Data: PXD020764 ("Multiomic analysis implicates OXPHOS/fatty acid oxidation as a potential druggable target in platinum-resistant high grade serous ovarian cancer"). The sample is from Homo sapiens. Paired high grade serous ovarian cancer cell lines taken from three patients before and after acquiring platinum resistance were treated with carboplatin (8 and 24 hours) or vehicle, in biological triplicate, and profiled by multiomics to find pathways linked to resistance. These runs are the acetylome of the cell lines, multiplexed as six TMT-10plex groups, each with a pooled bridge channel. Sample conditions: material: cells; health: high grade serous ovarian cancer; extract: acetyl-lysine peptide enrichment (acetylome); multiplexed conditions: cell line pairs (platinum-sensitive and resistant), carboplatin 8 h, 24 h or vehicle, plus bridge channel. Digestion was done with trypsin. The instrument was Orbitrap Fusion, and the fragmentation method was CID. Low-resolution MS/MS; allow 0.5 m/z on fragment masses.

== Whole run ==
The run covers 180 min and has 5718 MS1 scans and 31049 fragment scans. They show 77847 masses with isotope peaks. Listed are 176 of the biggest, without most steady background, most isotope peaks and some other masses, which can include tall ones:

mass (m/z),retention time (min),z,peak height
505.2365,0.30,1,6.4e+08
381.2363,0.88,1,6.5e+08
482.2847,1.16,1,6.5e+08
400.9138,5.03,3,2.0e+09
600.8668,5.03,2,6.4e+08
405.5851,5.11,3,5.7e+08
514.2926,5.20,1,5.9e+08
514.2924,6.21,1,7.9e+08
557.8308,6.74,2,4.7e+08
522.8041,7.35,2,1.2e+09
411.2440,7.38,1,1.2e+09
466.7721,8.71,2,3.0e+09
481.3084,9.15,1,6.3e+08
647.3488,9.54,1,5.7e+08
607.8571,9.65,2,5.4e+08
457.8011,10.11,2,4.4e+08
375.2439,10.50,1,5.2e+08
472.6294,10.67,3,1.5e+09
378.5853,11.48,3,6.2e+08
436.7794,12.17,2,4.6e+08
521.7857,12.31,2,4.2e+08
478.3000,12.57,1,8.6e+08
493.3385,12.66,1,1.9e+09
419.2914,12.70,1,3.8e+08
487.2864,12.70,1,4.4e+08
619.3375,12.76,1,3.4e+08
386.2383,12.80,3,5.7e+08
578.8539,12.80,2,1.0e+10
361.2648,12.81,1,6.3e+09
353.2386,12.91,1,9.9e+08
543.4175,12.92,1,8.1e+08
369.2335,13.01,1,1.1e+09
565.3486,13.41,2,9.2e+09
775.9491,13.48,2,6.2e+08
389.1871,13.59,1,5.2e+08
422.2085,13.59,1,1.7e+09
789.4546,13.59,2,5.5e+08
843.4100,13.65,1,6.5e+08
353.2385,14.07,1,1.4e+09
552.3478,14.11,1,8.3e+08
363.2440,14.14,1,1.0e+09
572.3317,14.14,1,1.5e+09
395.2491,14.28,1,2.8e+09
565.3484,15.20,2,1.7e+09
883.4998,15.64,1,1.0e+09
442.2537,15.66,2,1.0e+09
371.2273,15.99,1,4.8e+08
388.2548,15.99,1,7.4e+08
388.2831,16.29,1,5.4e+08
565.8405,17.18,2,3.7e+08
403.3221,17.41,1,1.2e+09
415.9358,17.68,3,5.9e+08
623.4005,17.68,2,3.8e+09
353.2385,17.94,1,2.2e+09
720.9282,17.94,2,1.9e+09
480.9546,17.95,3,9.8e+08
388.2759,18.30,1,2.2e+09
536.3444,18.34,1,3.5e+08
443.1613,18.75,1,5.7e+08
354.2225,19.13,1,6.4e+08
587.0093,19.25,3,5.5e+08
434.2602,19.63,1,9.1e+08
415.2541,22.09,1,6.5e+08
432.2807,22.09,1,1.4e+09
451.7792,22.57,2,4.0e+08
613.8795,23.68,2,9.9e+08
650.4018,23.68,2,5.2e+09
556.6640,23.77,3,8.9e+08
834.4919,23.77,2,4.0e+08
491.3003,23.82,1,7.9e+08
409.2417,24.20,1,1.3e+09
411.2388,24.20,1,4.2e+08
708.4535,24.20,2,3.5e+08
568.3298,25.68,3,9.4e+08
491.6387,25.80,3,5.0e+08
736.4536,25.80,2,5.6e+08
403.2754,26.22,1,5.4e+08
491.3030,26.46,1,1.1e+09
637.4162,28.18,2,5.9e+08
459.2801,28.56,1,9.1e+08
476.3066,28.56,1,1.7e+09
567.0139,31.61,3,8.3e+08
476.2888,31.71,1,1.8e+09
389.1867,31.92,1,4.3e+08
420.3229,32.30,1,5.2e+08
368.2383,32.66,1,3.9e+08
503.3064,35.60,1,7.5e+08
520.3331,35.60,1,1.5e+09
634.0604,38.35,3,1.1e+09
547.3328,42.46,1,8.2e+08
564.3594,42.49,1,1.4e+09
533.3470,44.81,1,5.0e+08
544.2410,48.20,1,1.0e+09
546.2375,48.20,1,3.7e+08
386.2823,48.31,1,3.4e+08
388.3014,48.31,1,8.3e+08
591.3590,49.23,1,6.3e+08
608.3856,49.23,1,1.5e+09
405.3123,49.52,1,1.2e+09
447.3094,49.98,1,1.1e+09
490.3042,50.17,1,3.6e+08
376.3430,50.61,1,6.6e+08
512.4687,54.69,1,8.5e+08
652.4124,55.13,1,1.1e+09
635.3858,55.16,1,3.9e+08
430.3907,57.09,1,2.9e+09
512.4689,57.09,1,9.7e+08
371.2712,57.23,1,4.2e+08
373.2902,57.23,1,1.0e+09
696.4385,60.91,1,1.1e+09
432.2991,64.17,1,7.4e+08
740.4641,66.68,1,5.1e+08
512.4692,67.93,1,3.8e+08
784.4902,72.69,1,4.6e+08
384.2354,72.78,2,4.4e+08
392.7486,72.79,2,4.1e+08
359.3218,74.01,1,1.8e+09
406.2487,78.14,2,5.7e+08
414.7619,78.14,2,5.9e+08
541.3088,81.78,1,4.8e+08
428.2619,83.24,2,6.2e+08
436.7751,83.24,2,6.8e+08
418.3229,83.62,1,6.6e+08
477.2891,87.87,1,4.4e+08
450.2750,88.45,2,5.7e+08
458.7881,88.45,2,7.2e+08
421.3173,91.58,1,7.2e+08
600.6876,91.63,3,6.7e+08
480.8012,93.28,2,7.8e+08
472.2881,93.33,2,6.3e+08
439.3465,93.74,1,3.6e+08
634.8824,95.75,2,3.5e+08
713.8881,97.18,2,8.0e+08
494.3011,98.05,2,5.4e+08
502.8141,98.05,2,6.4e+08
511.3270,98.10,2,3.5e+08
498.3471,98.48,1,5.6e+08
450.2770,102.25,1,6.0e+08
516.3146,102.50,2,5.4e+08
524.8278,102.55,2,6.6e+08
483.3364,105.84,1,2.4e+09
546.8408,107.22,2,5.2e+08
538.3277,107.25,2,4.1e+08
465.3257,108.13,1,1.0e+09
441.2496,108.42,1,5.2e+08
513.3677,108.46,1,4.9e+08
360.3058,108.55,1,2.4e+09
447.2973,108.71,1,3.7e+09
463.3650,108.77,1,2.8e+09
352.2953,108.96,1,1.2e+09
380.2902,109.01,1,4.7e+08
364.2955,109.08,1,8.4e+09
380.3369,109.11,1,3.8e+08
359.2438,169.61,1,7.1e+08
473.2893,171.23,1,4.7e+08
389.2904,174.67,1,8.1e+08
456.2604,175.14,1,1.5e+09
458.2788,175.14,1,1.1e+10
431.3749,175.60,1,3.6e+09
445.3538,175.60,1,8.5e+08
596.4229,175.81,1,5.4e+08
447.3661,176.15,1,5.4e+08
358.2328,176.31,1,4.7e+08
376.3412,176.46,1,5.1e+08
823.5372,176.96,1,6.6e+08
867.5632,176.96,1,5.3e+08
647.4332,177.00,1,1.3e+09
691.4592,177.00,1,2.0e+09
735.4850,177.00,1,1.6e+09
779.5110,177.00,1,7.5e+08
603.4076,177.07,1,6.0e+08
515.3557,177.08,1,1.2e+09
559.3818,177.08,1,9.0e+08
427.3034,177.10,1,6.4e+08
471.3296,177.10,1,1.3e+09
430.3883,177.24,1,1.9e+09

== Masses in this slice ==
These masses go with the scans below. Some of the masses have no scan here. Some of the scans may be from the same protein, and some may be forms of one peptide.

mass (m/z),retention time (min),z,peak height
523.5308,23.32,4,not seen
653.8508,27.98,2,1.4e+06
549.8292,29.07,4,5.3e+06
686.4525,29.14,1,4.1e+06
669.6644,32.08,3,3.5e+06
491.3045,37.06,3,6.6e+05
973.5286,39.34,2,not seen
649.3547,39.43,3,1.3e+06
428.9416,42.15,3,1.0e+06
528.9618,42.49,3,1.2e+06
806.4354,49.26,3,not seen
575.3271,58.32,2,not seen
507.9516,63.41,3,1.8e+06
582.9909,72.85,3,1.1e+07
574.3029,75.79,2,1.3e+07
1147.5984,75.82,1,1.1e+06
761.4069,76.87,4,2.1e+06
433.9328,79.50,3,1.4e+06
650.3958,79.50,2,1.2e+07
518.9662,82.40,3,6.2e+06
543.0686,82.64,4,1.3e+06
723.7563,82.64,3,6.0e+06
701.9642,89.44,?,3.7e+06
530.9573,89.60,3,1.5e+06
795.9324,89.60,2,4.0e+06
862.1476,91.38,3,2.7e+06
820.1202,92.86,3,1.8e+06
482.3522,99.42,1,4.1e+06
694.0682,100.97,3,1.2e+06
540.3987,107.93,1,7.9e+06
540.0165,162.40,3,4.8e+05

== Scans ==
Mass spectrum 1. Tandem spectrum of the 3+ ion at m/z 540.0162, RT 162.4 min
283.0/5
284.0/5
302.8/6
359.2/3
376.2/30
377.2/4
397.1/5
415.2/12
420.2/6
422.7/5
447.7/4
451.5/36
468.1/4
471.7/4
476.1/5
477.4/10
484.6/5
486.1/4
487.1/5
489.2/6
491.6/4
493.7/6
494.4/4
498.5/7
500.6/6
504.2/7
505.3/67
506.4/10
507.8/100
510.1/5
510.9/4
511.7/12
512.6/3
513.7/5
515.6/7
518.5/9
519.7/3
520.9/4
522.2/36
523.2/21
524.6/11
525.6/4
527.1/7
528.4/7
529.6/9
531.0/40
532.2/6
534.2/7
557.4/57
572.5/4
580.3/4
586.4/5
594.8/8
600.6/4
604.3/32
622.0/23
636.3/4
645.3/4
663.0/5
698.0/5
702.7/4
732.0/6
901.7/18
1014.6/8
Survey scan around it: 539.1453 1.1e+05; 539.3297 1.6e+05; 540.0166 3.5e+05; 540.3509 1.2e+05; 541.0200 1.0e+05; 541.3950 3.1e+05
Fragment matches: y(1) (376.2); y(2) (505.3); y(3) (604.3); b(5)++ (422.7); b(6) (901.7); b(6)++ (451.5); b(7) (1014.6); b(7)++ (507.8); b(8)++ (557.4); b(9)++ (622.0); y(2) M+1 (506.4)
Top candidate: [+229.1629]-FLLLQGLVEK[+229.1629], secure, 99%

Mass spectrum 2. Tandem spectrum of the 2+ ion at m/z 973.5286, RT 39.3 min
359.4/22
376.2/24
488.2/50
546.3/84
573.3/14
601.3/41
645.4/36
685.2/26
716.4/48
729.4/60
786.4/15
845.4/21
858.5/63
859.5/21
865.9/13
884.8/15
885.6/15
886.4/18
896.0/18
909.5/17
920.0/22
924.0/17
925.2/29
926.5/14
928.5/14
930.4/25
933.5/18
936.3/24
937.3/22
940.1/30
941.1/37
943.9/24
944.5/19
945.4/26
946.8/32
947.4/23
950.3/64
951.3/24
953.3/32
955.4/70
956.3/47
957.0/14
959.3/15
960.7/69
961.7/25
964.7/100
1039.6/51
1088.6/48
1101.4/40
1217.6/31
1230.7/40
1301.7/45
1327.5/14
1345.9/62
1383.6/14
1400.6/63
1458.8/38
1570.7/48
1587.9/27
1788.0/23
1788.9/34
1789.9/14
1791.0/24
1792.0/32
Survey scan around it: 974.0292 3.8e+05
Fragment matches: y(1) (376.2); y(2) (546.3); y(3) (645.4); y(4) (716.4); y(5) (845.4); y(7) (1088.6); y(8) (1217.6); y(9) (1345.9); y(10) (1458.8); y(11) (1587.9); b(2) (488.2); b(3) (601.3); b(4) (729.4); b(5) (858.5); b(7) (1101.4); b(8) (1230.7); b(9) (1301.7); b(10) (1400.6); b(11) (1570.7); b(10)-NH3 (1383.6); a(3) (573.3); a(6) (944.5); b(1) or y(1)-NH3 (359.4); p-H2O++ (964.7); b(5) M+1 (859.5)
Top candidate: [+229.1629]-EEIQENEEAVK[+42.0106]K[+229.1629], secure, 99%

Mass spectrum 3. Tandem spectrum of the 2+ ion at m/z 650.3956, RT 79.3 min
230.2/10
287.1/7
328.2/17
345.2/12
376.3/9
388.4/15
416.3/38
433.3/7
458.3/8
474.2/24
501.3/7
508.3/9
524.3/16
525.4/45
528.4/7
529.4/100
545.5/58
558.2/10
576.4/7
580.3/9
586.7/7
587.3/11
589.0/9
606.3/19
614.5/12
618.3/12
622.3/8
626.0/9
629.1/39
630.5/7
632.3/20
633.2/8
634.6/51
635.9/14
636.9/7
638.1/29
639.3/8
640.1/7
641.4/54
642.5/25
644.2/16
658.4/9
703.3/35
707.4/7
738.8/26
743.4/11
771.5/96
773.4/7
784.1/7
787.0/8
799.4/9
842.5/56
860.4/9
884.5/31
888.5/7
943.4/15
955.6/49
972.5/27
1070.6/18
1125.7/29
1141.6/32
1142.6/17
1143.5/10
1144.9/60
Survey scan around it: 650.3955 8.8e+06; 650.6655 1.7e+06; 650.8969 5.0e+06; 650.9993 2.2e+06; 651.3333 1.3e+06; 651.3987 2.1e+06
Fragment matches: y(2) (345.2); y(3) (458.3); y(4) (529.4); y(5) (658.4); y(7) (884.5); b(1) (287.1); b(2) (416.3); b(6) (842.5); b(7) (955.6); b(8) (1125.7); y(2)-NH3 (328.2); a(2) (388.4); a(3) (501.3); y(6) or b(5) (771.5); p-H2O++ (641.4)
Top candidate: [+229.1629]-GELLEAIK[+42.0106]R, secure, 99%

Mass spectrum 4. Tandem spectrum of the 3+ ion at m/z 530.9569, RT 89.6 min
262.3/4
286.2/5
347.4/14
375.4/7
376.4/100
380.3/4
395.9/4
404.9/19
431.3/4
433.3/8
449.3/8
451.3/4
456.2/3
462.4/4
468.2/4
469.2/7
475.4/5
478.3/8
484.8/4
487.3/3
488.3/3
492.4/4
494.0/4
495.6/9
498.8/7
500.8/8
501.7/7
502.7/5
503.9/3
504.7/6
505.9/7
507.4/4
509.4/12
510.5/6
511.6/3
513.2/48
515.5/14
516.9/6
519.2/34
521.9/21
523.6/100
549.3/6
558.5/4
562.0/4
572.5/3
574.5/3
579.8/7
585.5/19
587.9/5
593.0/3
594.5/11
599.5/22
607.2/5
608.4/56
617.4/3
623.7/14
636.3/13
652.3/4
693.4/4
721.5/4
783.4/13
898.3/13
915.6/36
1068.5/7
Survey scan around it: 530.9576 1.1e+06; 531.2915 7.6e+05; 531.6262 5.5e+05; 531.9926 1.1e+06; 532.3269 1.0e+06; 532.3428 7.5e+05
Fragment matches: y(1) (376.4); y(2) (523.6); y(3) (693.4); y(3)++ (347.4); y(4)++ (404.9); y(5)++ (478.3); y(6)++ (521.9); y(8)++ (623.7); b(2) (492.4); b(3) (549.3); b(4) (636.3); b(5) (783.4); b(6) (898.3); b(7) (1068.5); b(8)++ (608.4); b(8)-H2O++ (599.5)
Top candidate: [+229.1629]-DFGSFDK[+42.0106]FK[+229.1629], secure, 99%

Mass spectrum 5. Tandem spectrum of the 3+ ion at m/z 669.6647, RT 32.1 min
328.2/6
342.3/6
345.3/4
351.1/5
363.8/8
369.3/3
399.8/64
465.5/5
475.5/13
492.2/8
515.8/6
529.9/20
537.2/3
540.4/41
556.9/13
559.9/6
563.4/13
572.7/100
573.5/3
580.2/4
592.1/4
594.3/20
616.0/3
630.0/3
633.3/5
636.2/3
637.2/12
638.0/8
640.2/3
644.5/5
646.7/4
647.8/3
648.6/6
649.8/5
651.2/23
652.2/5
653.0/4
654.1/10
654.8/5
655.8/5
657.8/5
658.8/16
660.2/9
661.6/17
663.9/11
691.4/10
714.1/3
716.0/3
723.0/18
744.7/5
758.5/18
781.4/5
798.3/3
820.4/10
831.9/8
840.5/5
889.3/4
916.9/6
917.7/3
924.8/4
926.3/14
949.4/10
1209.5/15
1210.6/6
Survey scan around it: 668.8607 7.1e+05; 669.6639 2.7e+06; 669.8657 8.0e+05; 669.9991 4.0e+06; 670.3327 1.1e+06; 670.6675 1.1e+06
Fragment matches: y(2) (345.3); y(3) (492.2); y(4) (563.4); y(5) (691.4); y(6) (820.4); y(7) (949.4); y(7)++ (475.5); y(9) (1209.5); b(5) (798.3); b(5)++ (399.8); b(7)++ (529.9); b(8)++ (594.3); b(9)++ (658.8); b(10)++ (723.0); b(11)++ (758.5); b(12)++ (831.9); b(13)++ (916.9); b(5)-NH3 (781.4); p-H2O+++ (663.9); y(9) M+1 (1210.6)
Top candidate: [+229.1629]-RPAEDMEEEQAFK[+42.0106]R, secure, 99%

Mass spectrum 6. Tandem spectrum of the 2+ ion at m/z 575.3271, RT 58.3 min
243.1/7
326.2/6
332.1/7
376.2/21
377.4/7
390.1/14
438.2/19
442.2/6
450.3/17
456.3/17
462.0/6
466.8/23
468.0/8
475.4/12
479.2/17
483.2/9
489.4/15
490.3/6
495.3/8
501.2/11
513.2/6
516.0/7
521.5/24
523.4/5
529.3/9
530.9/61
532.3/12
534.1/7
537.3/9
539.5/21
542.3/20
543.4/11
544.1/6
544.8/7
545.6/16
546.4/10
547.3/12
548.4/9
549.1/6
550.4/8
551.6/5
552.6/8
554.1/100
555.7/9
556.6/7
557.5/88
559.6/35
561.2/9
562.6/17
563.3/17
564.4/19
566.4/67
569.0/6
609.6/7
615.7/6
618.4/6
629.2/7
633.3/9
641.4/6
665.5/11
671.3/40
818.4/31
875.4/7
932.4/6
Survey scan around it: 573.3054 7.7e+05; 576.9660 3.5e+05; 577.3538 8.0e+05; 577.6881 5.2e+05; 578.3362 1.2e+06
Fragment matches: y(4) (332.1); y(5) (479.2); b(3) (501.2); b(4) (671.3); b(5) (818.4); b(6) (875.4); b(7) (932.4); b(8)++ (530.9); b(3)-H2O (483.2); p-H2O++ (566.4)
Top candidate: [+229.1629]-LSAK[+42.0106]FGGQA, secure, 98%

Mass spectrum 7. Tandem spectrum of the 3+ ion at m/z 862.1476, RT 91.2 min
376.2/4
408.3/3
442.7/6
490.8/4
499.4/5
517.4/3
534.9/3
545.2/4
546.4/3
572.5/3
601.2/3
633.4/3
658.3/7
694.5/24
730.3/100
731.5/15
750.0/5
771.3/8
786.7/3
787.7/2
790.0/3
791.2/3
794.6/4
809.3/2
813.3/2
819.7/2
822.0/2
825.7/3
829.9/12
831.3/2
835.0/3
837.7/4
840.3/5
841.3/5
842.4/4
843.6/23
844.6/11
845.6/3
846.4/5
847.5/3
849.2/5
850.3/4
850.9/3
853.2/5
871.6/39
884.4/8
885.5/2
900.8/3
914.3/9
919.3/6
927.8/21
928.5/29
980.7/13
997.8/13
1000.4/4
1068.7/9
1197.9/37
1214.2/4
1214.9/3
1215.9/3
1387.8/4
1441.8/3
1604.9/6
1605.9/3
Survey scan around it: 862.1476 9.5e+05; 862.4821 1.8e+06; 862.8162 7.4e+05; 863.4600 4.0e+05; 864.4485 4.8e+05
Fragment matches: y(1) (376.2); y(3) (633.4); y(4) (730.3); y(5) (843.6); y(6) (980.7); y(7)++ (572.5); y(9) (1387.8); y(9)++ (694.5); y(12)++ (850.9); b(6) (884.4); b(7) (997.8); b(8) (1068.7); b(9) (1197.9); b(11) (1441.8); b(12) (1604.9); b(13)++ (871.6); b(14)++ (928.5); y(5)-H2O (825.7); y(4) M+1 (731.5); y(5) M+1 (844.6); b(6) M+1 (885.5); b(12) M+1 (1605.9)
Top candidate: [+229.1629]-NNQGQLIAEPFYHLPSK[+42.0106]K[+229.1629], secure, 99%

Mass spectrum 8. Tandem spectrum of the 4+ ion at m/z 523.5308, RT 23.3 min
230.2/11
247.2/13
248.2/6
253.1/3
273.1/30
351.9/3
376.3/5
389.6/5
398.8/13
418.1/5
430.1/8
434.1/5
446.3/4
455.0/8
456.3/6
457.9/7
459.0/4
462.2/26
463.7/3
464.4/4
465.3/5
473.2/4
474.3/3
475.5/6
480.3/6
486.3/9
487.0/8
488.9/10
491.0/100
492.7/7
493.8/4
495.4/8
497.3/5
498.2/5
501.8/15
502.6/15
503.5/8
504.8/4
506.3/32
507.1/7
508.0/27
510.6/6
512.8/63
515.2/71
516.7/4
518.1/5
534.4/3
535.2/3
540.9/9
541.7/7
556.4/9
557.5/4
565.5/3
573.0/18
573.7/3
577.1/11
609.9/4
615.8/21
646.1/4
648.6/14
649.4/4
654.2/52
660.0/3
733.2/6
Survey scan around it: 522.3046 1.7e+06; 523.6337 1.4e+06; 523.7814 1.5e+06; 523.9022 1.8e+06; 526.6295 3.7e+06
Fragment matches: no ion series assigned
Top candidate: no confident match

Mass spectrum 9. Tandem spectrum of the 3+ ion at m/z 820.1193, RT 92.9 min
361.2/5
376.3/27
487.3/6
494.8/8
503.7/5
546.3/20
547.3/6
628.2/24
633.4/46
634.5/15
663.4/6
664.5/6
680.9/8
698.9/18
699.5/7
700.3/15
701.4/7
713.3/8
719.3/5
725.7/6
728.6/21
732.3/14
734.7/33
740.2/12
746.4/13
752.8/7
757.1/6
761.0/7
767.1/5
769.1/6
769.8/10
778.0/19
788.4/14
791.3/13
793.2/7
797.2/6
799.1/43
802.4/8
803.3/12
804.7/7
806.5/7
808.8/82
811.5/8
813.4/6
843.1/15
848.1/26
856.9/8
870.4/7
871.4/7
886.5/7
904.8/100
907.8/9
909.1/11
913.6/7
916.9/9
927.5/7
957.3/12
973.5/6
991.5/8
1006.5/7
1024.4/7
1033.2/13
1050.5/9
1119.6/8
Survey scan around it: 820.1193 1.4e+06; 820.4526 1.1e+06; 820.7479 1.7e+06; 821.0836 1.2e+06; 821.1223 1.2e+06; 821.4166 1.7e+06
Fragment matches: y(1) (376.3); y(2) (546.3); y(3) (633.4); y(4) (746.4); y(7) (991.5); b(4) (700.3); b(5) (813.4); b(6) (870.4); b(7) (927.5); b(11)++ (663.4); b(12)++ (698.9); b(13)++ (734.7); b(14)++ (778.0); b(15)++ (806.5); b(16)++ (856.9); b(17)++ (913.6); b(18)++ (957.3); y(6)-H2O (886.5); b(8)-H2O (1006.5); b(16)-H2O++ (848.1); b(19)-H2O++ (1033.2); y(2) M+1 (547.3); y(3) M+1 (634.5); b(4) M+1 (701.4)
Top candidate: [+229.1629]-DILELGGPEGDAASGTISK[+42.0106]K[+229.1629], secure, 99%

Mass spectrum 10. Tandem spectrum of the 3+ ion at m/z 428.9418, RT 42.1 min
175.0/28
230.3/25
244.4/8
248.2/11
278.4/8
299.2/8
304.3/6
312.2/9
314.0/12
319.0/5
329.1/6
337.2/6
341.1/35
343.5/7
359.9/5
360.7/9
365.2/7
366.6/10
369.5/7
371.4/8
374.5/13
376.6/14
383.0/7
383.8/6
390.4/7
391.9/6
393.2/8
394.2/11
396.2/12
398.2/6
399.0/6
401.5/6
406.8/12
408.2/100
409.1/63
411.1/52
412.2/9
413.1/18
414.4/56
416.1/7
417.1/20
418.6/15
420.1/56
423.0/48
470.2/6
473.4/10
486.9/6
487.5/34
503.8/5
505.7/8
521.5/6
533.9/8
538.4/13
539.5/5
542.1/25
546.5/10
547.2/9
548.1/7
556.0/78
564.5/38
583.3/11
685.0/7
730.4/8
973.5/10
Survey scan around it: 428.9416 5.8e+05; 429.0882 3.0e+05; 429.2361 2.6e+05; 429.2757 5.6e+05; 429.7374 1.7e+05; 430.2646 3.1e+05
Fragment matches: y(1) (175.0); y(2) (312.2); y(4) (538.4); y(5)++ (343.5); b(2)++ (244.4); b(4)++ (374.5); b(6) (973.5); b(7)++ (556.0); b(3)-NH3 (583.3); b(6)++ or b(2) (487.5); b(7)-H2O++ or b(7)-NH3++ (547.2); p-H2O+++ (423.0); y(4) M+1 (539.5)
Top candidate: [+229.1629]-RTIFLLHR, secure, 98%

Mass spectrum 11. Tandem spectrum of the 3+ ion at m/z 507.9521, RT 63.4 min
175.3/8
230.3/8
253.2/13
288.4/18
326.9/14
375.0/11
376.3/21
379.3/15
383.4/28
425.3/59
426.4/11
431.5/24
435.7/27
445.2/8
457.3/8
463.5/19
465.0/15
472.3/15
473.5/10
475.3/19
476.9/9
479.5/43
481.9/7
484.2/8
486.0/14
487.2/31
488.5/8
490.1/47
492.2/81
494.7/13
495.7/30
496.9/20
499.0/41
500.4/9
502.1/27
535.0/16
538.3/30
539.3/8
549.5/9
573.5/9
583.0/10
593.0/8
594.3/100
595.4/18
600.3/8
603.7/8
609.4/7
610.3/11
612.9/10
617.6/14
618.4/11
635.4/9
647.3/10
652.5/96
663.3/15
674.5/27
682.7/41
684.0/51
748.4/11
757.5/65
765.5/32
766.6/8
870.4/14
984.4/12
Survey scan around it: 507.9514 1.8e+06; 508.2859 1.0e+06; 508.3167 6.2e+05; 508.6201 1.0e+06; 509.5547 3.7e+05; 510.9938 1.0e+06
Fragment matches: y(1) (175.3); y(2) (288.4); y(3) (425.3); y(4) (538.3); y(5) (652.5); y(5)++ (326.9); y(6) (765.5); y(6)++ (383.4); y(7)++ (465.0); y(9)++ (603.7); b(3) (594.3); b(4) (757.5); b(5) (870.4); b(5)++ (435.7); b(6) (984.4); b(7)++ (549.5); b(9)++ (674.5); p-H2O+++ (502.1); y(3) M+1 (426.4); y(4) M+1 (539.3); b(3) M+1 (595.4); y(6) M+1 (766.6)
Top candidate: [+229.1629]-SNYYLNIHLR, secure, 99%

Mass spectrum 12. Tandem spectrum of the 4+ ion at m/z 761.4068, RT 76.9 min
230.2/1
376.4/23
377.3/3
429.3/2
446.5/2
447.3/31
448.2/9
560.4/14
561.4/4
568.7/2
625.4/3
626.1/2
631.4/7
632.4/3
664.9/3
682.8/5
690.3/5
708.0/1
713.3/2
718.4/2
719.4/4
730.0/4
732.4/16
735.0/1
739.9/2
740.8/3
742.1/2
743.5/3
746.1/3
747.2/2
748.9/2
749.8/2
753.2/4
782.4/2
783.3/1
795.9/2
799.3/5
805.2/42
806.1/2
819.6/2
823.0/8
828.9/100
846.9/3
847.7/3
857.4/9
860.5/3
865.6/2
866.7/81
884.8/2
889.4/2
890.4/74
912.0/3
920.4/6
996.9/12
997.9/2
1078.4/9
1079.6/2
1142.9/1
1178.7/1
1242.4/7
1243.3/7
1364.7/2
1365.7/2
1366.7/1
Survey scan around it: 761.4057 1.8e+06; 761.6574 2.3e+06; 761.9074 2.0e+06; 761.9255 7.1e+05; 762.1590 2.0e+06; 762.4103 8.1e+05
Fragment matches: y(1) (376.4); y(2) (447.3); y(3) (560.4); y(4) (631.4); b(8)++ (568.7); b(9)++ (625.4); b(11)++ (732.4); b(13)++ (846.9); b(15)++ (996.9); b(16)++ (1078.4); b(18)+++ (805.2); b(19)++ (1242.4); y(2)-H2O (429.3); y(5)-NH3 (743.5); y(1) M+1 (377.3); y(2) M+1 (448.2); y(3) M+1 (561.4); y(4) M+1 (632.4)
Top candidate: [+229.1629]-HHAAYVNNLNVTEEK[+42.0106]YQEALAK[+229.1629], secure, 99%

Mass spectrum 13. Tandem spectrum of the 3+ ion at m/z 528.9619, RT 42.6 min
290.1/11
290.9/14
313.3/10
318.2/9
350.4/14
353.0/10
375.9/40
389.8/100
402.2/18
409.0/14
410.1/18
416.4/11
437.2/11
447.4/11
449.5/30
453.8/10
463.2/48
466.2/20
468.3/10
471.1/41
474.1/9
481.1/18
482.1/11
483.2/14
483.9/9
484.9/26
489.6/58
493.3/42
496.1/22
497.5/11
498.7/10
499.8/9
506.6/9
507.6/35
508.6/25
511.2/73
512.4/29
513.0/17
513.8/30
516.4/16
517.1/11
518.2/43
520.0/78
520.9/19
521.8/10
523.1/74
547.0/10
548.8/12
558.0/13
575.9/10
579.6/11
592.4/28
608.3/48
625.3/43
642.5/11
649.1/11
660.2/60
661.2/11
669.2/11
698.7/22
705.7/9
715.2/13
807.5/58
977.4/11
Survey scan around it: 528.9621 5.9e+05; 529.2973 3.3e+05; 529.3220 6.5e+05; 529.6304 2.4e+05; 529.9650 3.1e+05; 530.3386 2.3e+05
Fragment matches: y(3) (402.2); y(5) (660.2); y(6) (807.5); y(7) (977.4); y(7)++ (489.6); y(8)++ (558.0); b(3) (608.3); b(4)++ (389.8); b(5)++ (463.2); b(7)++ (592.4); b(8)++ (649.1); b(2) or b(9)+++ (471.1); p-H2O+++ (523.1); y(5) M+1 (661.2)
Top candidate: [+229.1629]-QIHK[+42.0106]FEELNR, secure, 99%

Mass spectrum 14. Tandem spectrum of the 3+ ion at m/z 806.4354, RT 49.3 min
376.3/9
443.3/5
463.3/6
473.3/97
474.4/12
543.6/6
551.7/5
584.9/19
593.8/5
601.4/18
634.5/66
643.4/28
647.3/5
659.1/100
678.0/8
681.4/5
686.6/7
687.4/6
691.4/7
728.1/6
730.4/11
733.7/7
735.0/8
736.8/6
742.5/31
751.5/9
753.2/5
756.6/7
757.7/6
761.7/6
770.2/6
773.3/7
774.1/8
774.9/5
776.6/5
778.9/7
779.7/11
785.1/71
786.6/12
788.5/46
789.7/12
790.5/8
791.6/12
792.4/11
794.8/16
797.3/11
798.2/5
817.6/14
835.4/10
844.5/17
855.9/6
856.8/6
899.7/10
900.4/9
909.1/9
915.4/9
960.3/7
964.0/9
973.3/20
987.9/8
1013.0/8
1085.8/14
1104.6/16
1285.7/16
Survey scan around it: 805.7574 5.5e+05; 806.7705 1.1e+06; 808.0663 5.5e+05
Fragment matches: y(1) (376.3); y(2) (473.3); y(3) (601.4); y(4) (730.4); y(5) (817.6); y(16)+++ (659.1); b(3) (443.3); b(8) (915.4); b(10)++ (593.8); b(11) (1285.7); b(11)++ (643.4); b(13)++ (751.5); b(15)++ (844.5); b(16)++ (909.1); b(17)++ (973.3); b(10)-H2O++ (584.9); b(11)-H2O++ (634.5); b(12)-H2O++ (678.0); b(13)-H2O++ (742.5); b(17)-H2O++ (964.0); b(18)-NH3++ or b(18)-H2O++ (1013.0); y(2) M+1 (474.4)
Top candidate: [+229.1629]-AAASQGAEK[+42.0106]TVSEVSEQPK[+229.1629], secure, 99%

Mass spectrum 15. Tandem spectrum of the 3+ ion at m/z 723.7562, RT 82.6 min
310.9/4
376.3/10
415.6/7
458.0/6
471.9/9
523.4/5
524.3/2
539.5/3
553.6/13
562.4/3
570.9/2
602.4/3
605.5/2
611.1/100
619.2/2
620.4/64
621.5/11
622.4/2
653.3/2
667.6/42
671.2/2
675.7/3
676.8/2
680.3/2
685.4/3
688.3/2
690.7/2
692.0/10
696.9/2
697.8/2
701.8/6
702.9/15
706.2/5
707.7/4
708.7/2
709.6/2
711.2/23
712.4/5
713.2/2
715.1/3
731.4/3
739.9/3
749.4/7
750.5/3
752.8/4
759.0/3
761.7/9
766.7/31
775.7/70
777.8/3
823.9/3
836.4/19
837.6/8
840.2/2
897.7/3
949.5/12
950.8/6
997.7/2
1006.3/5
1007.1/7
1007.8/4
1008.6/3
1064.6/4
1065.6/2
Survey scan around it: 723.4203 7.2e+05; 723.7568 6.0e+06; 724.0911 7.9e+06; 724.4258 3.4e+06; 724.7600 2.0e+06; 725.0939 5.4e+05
Fragment matches: y(1) (376.3); y(2) (523.4); y(3) (620.4); y(6)++ (611.1); y(7)++ (667.6); b(5) (836.4); b(6) (949.5); b(10)++ (823.9); b(11)++ (897.7); y(8)++ or b(8)++ (711.2); b(9)-H2O++ or y(9)-H2O++ (766.7); y(9)++ or b(9)++ (775.7); y(2) M+1 (524.3); y(3) M+1 (621.5); b(5) M+1 (837.6)
Top candidate: [+229.1629]-NLYESIK[+229.1629]NEPFK[+229.1629], secure, 99%

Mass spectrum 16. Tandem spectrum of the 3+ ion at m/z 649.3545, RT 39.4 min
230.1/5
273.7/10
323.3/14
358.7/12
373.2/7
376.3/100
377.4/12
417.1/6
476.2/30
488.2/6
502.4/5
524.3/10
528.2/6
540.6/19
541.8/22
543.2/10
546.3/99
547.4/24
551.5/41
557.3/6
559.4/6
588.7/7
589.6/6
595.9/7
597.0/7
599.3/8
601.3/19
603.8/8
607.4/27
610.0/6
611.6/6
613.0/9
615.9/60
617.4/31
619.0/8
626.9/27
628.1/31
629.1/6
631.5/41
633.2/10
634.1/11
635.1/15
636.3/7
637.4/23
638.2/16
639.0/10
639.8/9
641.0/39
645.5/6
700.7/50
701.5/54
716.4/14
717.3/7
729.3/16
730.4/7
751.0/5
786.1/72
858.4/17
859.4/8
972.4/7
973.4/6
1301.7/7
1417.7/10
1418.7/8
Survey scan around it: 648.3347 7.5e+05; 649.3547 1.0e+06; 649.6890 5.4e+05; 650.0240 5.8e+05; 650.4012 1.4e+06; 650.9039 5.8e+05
The same neutral mass as scan 2, in a different charge state and at about the same time. Recurring here: scan 2's b(3), b(4), b(5), b(9), y(1), y(2), y(3) and y(4).
Fragment matches: y(1) (376.3); y(2) (546.3); y(2)++ (273.7); y(3) (645.5); y(3)++ (323.3); y(4) (716.4); y(4)++ (358.7); b(2) (488.2); b(3) (601.3); b(4) (729.3); b(5) (858.4); b(6) (972.4); b(7)++ (551.5); b(8)++ (615.9); b(9) (1301.7); b(10)++ (700.7); b(11)++ (786.1); y(1) M+1 (377.4); y(2) M+1 (547.4); y(4) M+1 (717.3); b(4) M+1 (730.4); b(5) M+1 (859.4)
Top candidate: [+229.1629]-EEIQENEEAVK[+42.0106]K[+229.1629], secure, 99%

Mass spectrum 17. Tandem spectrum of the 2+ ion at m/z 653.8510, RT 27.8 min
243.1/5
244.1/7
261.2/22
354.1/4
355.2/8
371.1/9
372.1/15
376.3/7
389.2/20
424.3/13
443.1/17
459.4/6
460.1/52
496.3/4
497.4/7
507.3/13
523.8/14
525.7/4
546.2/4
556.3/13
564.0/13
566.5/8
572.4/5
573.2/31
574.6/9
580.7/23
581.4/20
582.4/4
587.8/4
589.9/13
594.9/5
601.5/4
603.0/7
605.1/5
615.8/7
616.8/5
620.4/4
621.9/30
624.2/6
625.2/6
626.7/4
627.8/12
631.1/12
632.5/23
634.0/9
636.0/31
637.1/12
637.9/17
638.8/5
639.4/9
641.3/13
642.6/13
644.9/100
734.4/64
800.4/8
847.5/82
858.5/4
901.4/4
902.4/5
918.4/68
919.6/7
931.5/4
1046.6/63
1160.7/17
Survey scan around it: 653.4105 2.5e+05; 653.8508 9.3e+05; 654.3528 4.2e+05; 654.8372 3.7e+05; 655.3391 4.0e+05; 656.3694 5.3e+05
Fragment matches: y(2) (261.2); y(3) (389.2); y(4) (460.1); y(5) (573.2); y(7) (800.4); b(3) (507.3); b(5) (734.4); b(6) (847.5); b(6)++ (424.3); b(7) (918.4); b(8) (1046.6); b(8)++ (523.8); b(9) (1160.7); y(2)-H2O (243.1); y(2)-NH3 (244.1); y(3)-H2O (371.1); y(5)-NH3 (556.3); b(4)-H2O (546.2); y(3)-NH3 or y(6)++ (372.1); p-H2O++ (644.9); b(7) M+1 (919.6)
Top candidate: [+229.1629]-GGYGK[+42.0106]LAQNQ, secure, 99%

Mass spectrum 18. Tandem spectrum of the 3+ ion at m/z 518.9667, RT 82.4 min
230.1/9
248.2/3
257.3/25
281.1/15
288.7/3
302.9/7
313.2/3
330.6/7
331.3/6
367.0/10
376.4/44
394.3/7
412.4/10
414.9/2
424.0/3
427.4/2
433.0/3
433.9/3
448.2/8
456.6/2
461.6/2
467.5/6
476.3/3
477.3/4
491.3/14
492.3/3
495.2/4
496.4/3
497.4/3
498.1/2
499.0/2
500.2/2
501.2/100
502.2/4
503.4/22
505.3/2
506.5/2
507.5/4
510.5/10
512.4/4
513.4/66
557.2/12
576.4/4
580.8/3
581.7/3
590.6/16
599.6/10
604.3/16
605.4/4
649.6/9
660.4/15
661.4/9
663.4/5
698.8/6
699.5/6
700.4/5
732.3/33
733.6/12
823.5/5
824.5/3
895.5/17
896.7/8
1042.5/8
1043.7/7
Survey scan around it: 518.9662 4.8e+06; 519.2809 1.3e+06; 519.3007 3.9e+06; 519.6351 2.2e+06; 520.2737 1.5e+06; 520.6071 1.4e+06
Fragment matches: y(1) (376.4); y(2) (513.4); y(2)++ (257.3); y(3) (660.4); y(4) (823.5); y(4)++ (412.4); y(5)++ (476.3); b(2) (491.3); b(3) (604.3); b(4) (732.3); b(4)++ (367.0); b(5) (895.5); b(5)++ (448.2); b(6) (1042.5); b(7)++ (590.6); b(2) M+1 (492.3); b(3) M+1 (605.4)
Top candidate: [+229.1629]-NFIQYFHK[+229.1629], secure, 99%

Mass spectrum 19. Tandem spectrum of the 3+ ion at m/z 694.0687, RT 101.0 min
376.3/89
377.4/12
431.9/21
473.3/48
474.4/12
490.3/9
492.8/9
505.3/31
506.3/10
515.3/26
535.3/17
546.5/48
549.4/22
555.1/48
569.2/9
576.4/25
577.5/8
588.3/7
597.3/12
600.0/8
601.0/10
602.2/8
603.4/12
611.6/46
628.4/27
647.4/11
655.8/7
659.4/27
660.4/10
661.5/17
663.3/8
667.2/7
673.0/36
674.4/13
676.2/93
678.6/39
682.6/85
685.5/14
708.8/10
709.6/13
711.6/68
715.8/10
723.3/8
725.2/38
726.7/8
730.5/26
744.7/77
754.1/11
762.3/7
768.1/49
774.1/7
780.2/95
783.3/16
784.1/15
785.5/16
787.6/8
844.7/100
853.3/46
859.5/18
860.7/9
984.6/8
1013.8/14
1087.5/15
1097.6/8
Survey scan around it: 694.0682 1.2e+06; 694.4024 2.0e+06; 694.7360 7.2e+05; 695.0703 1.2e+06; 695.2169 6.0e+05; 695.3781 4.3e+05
Fragment matches: y(1) (376.3); y(2) (546.5); y(3) (659.4); y(4) (730.5); y(5) (859.5); y(9)++ (678.6); b(3) (515.3); b(4) (628.4); b(6)++ (431.9); b(8)++ (555.1); b(9)++ (611.6); b(10)++ (676.2); b(11)++ (711.6); b(12)++ (768.1); b(13)++ (853.3); y(8)-H2O++ (601.0); y(1) M+1 (377.4); y(3) M+1 (660.4); y(5) M+1 (860.7)
Top candidate: [+229.1629]-AVDIPHMDIEALK[+42.0106]K[+229.1629], secure, 99%

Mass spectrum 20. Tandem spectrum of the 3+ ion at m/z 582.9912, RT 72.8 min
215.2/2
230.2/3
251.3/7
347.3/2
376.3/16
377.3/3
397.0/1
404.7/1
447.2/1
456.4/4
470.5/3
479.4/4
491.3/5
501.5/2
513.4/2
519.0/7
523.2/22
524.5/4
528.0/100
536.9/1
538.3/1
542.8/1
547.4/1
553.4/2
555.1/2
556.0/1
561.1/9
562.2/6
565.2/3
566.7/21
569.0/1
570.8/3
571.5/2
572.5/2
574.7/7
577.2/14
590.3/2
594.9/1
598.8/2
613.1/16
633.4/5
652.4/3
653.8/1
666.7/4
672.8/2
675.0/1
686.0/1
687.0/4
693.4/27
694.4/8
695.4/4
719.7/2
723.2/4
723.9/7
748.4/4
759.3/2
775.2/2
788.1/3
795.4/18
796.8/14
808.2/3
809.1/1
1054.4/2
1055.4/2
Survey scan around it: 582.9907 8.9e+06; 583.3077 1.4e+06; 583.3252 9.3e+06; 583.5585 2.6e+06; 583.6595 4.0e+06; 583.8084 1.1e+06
Against scan 4, this peptide measures about 156.10 Da heavier. The peaks in common include that scan's y(1), y(2) and y(3). Shifted by that mass: that scan's b(6) to 1054.4 (b(7) here).
Fragment matches: y(1) (376.3); y(2) (523.2); y(3) (693.4); b(2)++ (251.3); b(6)++ (470.5); b(7) (1054.4); b(7)++ (528.0); b(8)++ (613.1); p-H2O+++ (577.2); y(1) M+1 (377.3); y(3) M+1 (694.4)
Top candidate: [+229.1629]-RDFGSFDK[+42.0106]FK[+229.1629], secure, 99%

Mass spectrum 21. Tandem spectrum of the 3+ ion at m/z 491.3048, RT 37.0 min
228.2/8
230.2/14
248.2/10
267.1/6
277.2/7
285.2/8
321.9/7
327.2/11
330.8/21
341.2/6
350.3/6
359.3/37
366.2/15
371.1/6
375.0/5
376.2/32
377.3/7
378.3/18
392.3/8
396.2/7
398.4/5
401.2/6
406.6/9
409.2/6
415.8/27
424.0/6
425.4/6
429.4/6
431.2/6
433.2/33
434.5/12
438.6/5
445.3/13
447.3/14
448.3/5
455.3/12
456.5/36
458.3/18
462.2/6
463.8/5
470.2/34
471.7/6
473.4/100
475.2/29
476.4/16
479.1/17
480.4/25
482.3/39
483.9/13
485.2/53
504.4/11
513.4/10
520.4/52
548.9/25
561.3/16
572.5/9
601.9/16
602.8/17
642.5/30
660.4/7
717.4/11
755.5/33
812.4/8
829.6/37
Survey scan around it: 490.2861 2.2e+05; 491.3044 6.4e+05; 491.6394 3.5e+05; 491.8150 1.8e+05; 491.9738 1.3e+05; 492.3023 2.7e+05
Fragment matches: y(1) (376.2); y(2) (433.2); y(4) (660.4); y(4)++ (330.8); y(5) (717.4); y(5)++ (359.3); y(6)++ (415.8); b(6) (755.5); b(6)++ (378.3); b(7) (812.4); b(9)++ (520.4); b(10)++ (548.9); b(3)-NH3 (455.3); b(5) or y(4)-H2O (642.5); p-H2O+++ (485.2); y(1) M+1 (377.3)
Top candidate: [+229.1629]-NAGAVIGK[+42.0106]GGK[+229.1629], probable, 90%

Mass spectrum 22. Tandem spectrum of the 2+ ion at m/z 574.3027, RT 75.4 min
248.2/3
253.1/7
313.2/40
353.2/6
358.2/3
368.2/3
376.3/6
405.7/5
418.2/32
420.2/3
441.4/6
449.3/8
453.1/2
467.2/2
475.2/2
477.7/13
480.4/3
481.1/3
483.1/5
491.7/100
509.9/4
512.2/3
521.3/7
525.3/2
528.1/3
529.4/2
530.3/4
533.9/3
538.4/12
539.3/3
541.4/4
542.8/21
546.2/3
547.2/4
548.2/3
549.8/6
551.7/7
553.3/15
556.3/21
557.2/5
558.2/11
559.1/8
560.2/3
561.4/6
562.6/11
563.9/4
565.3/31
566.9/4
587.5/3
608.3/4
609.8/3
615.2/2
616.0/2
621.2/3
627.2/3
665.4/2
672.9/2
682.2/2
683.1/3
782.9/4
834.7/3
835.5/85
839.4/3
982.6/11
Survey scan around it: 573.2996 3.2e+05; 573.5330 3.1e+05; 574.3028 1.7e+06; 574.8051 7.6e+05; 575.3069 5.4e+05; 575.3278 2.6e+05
Fragment matches: y(2) (313.2); b(1) (358.2); b(2) (521.3); b(4) (665.4); b(5) (835.5); b(5)++ (418.2); b(6) (982.6); b(6)++ (491.7); p-H2O++ (565.3)
Top candidate: [+229.1629]-QYSGK[+42.0106]FF, secure, 99%

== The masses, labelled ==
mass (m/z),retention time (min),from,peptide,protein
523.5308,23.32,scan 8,unknown,-
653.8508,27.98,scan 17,[+229.1629]-GGYGK[+42.0106]LAQNQ,NCBP2
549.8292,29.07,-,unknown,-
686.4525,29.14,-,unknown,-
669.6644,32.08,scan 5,[+229.1629]-RPAEDMEEEQAFK[+42.0106]R,HNRNPK
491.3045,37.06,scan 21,[+229.1629]-NAGAVIGK[+42.0106]GGK[+229.1629],HNRNPK
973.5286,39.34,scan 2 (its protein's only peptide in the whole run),[+229.1629]-EEIQENEEAVK[+42.0106]K[+229.1629],TERF2IP (rests on one peptide)
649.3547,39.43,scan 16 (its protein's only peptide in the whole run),[+229.1629]-EEIQENEEAVK[+42.0106]K[+229.1629],TERF2IP (rests on one peptide)
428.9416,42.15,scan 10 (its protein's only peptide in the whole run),[+229.1629]-RTIFLLHR,TSNAX (rests on one peptide)
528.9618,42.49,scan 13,[+229.1629]-QIHK[+42.0106]FEELNR,EIF3L
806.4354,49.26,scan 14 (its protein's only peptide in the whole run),[+229.1629]-AAASQGAEK[+42.0106]TVSEVSEQPK[+229.1629],GPATCH8 (rests on one peptide)
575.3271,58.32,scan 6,[+229.1629]-LSAK[+42.0106]FGGQA,ST13P5 (or a close relative)
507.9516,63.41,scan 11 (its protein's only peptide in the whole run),[+229.1629]-SNYYLNIHLR,ZNF217 (rests on one peptide)
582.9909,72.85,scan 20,[+229.1629]-RDFGSFDK[+42.0106]FK[+229.1629],SOD2
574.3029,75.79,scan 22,[+229.1629]-QYSGK[+42.0106]FF,HNRNPK
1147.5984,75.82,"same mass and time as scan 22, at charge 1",[+229.1629]-QYSGK[+42.0106]FF,HNRNPK
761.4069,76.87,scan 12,[+229.1629]-HHAAYVNNLNVTEEK[+42.0106]YQEALAK[+229.1629],SOD2
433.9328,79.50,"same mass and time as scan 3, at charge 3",[+229.1629]-GELLEAIK[+42.0106]R,SOD2
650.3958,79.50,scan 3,[+229.1629]-GELLEAIK[+42.0106]R,SOD2
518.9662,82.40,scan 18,[+229.1629]-NFIQYFHK[+229.1629],EIF3L
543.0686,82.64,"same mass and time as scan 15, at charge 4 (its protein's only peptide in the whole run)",[+229.1629]-NLYESIK[+229.1629]NEPFK[+229.1629],CYTH1 (or a close relative) (rests on one peptide)
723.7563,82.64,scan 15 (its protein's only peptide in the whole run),[+229.1629]-NLYESIK[+229.1629]NEPFK[+229.1629],CYTH1 (or a close relative) (rests on one peptide)
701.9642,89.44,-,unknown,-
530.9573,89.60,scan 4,[+229.1629]-DFGSFDK[+42.0106]FK[+229.1629],SOD2
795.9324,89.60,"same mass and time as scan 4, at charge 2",[+229.1629]-DFGSFDK[+42.0106]FK[+229.1629],SOD2
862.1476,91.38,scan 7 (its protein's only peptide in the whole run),[+229.1629]-NNQGQLIAEPFYHLPSK[+42.0106]K[+229.1629],PBRM1 (rests on one peptide)
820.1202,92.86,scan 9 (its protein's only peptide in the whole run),[+229.1629]-DILELGGPEGDAASGTISK[+42.0106]K[+229.1629],DMAP1 (rests on one peptide)
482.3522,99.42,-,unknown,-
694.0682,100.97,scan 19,[+229.1629]-AVDIPHMDIEALK[+42.0106]K[+229.1629],RPL10A
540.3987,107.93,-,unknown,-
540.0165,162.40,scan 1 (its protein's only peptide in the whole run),[+229.1629]-FLLLQGLVEK[+229.1629],UTP15 (rests on one peptide)

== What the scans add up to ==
- Scans 3, 4, 12 and 20: 4 peptides of Superoxide dismutase [Mn], mitochondrial (SOD2, P04179). These scans cover residues 54-75 and 115-132 of its 222 residues.
- Scans 5, 21 and 22: 3 peptides of Heterogeneous nuclear ribonucleoprotein K (HNRNPK, P61978). These scans cover residues 22-35, 53-63 and 457-463 of its 463 residues.
- Scans 13 and 18: 2 peptides of Eukaryotic translation initiation factor 3 subunit L (EIF3L, Q9Y262). These scans cover residues 54-61 and 546-555 of its 564 residues.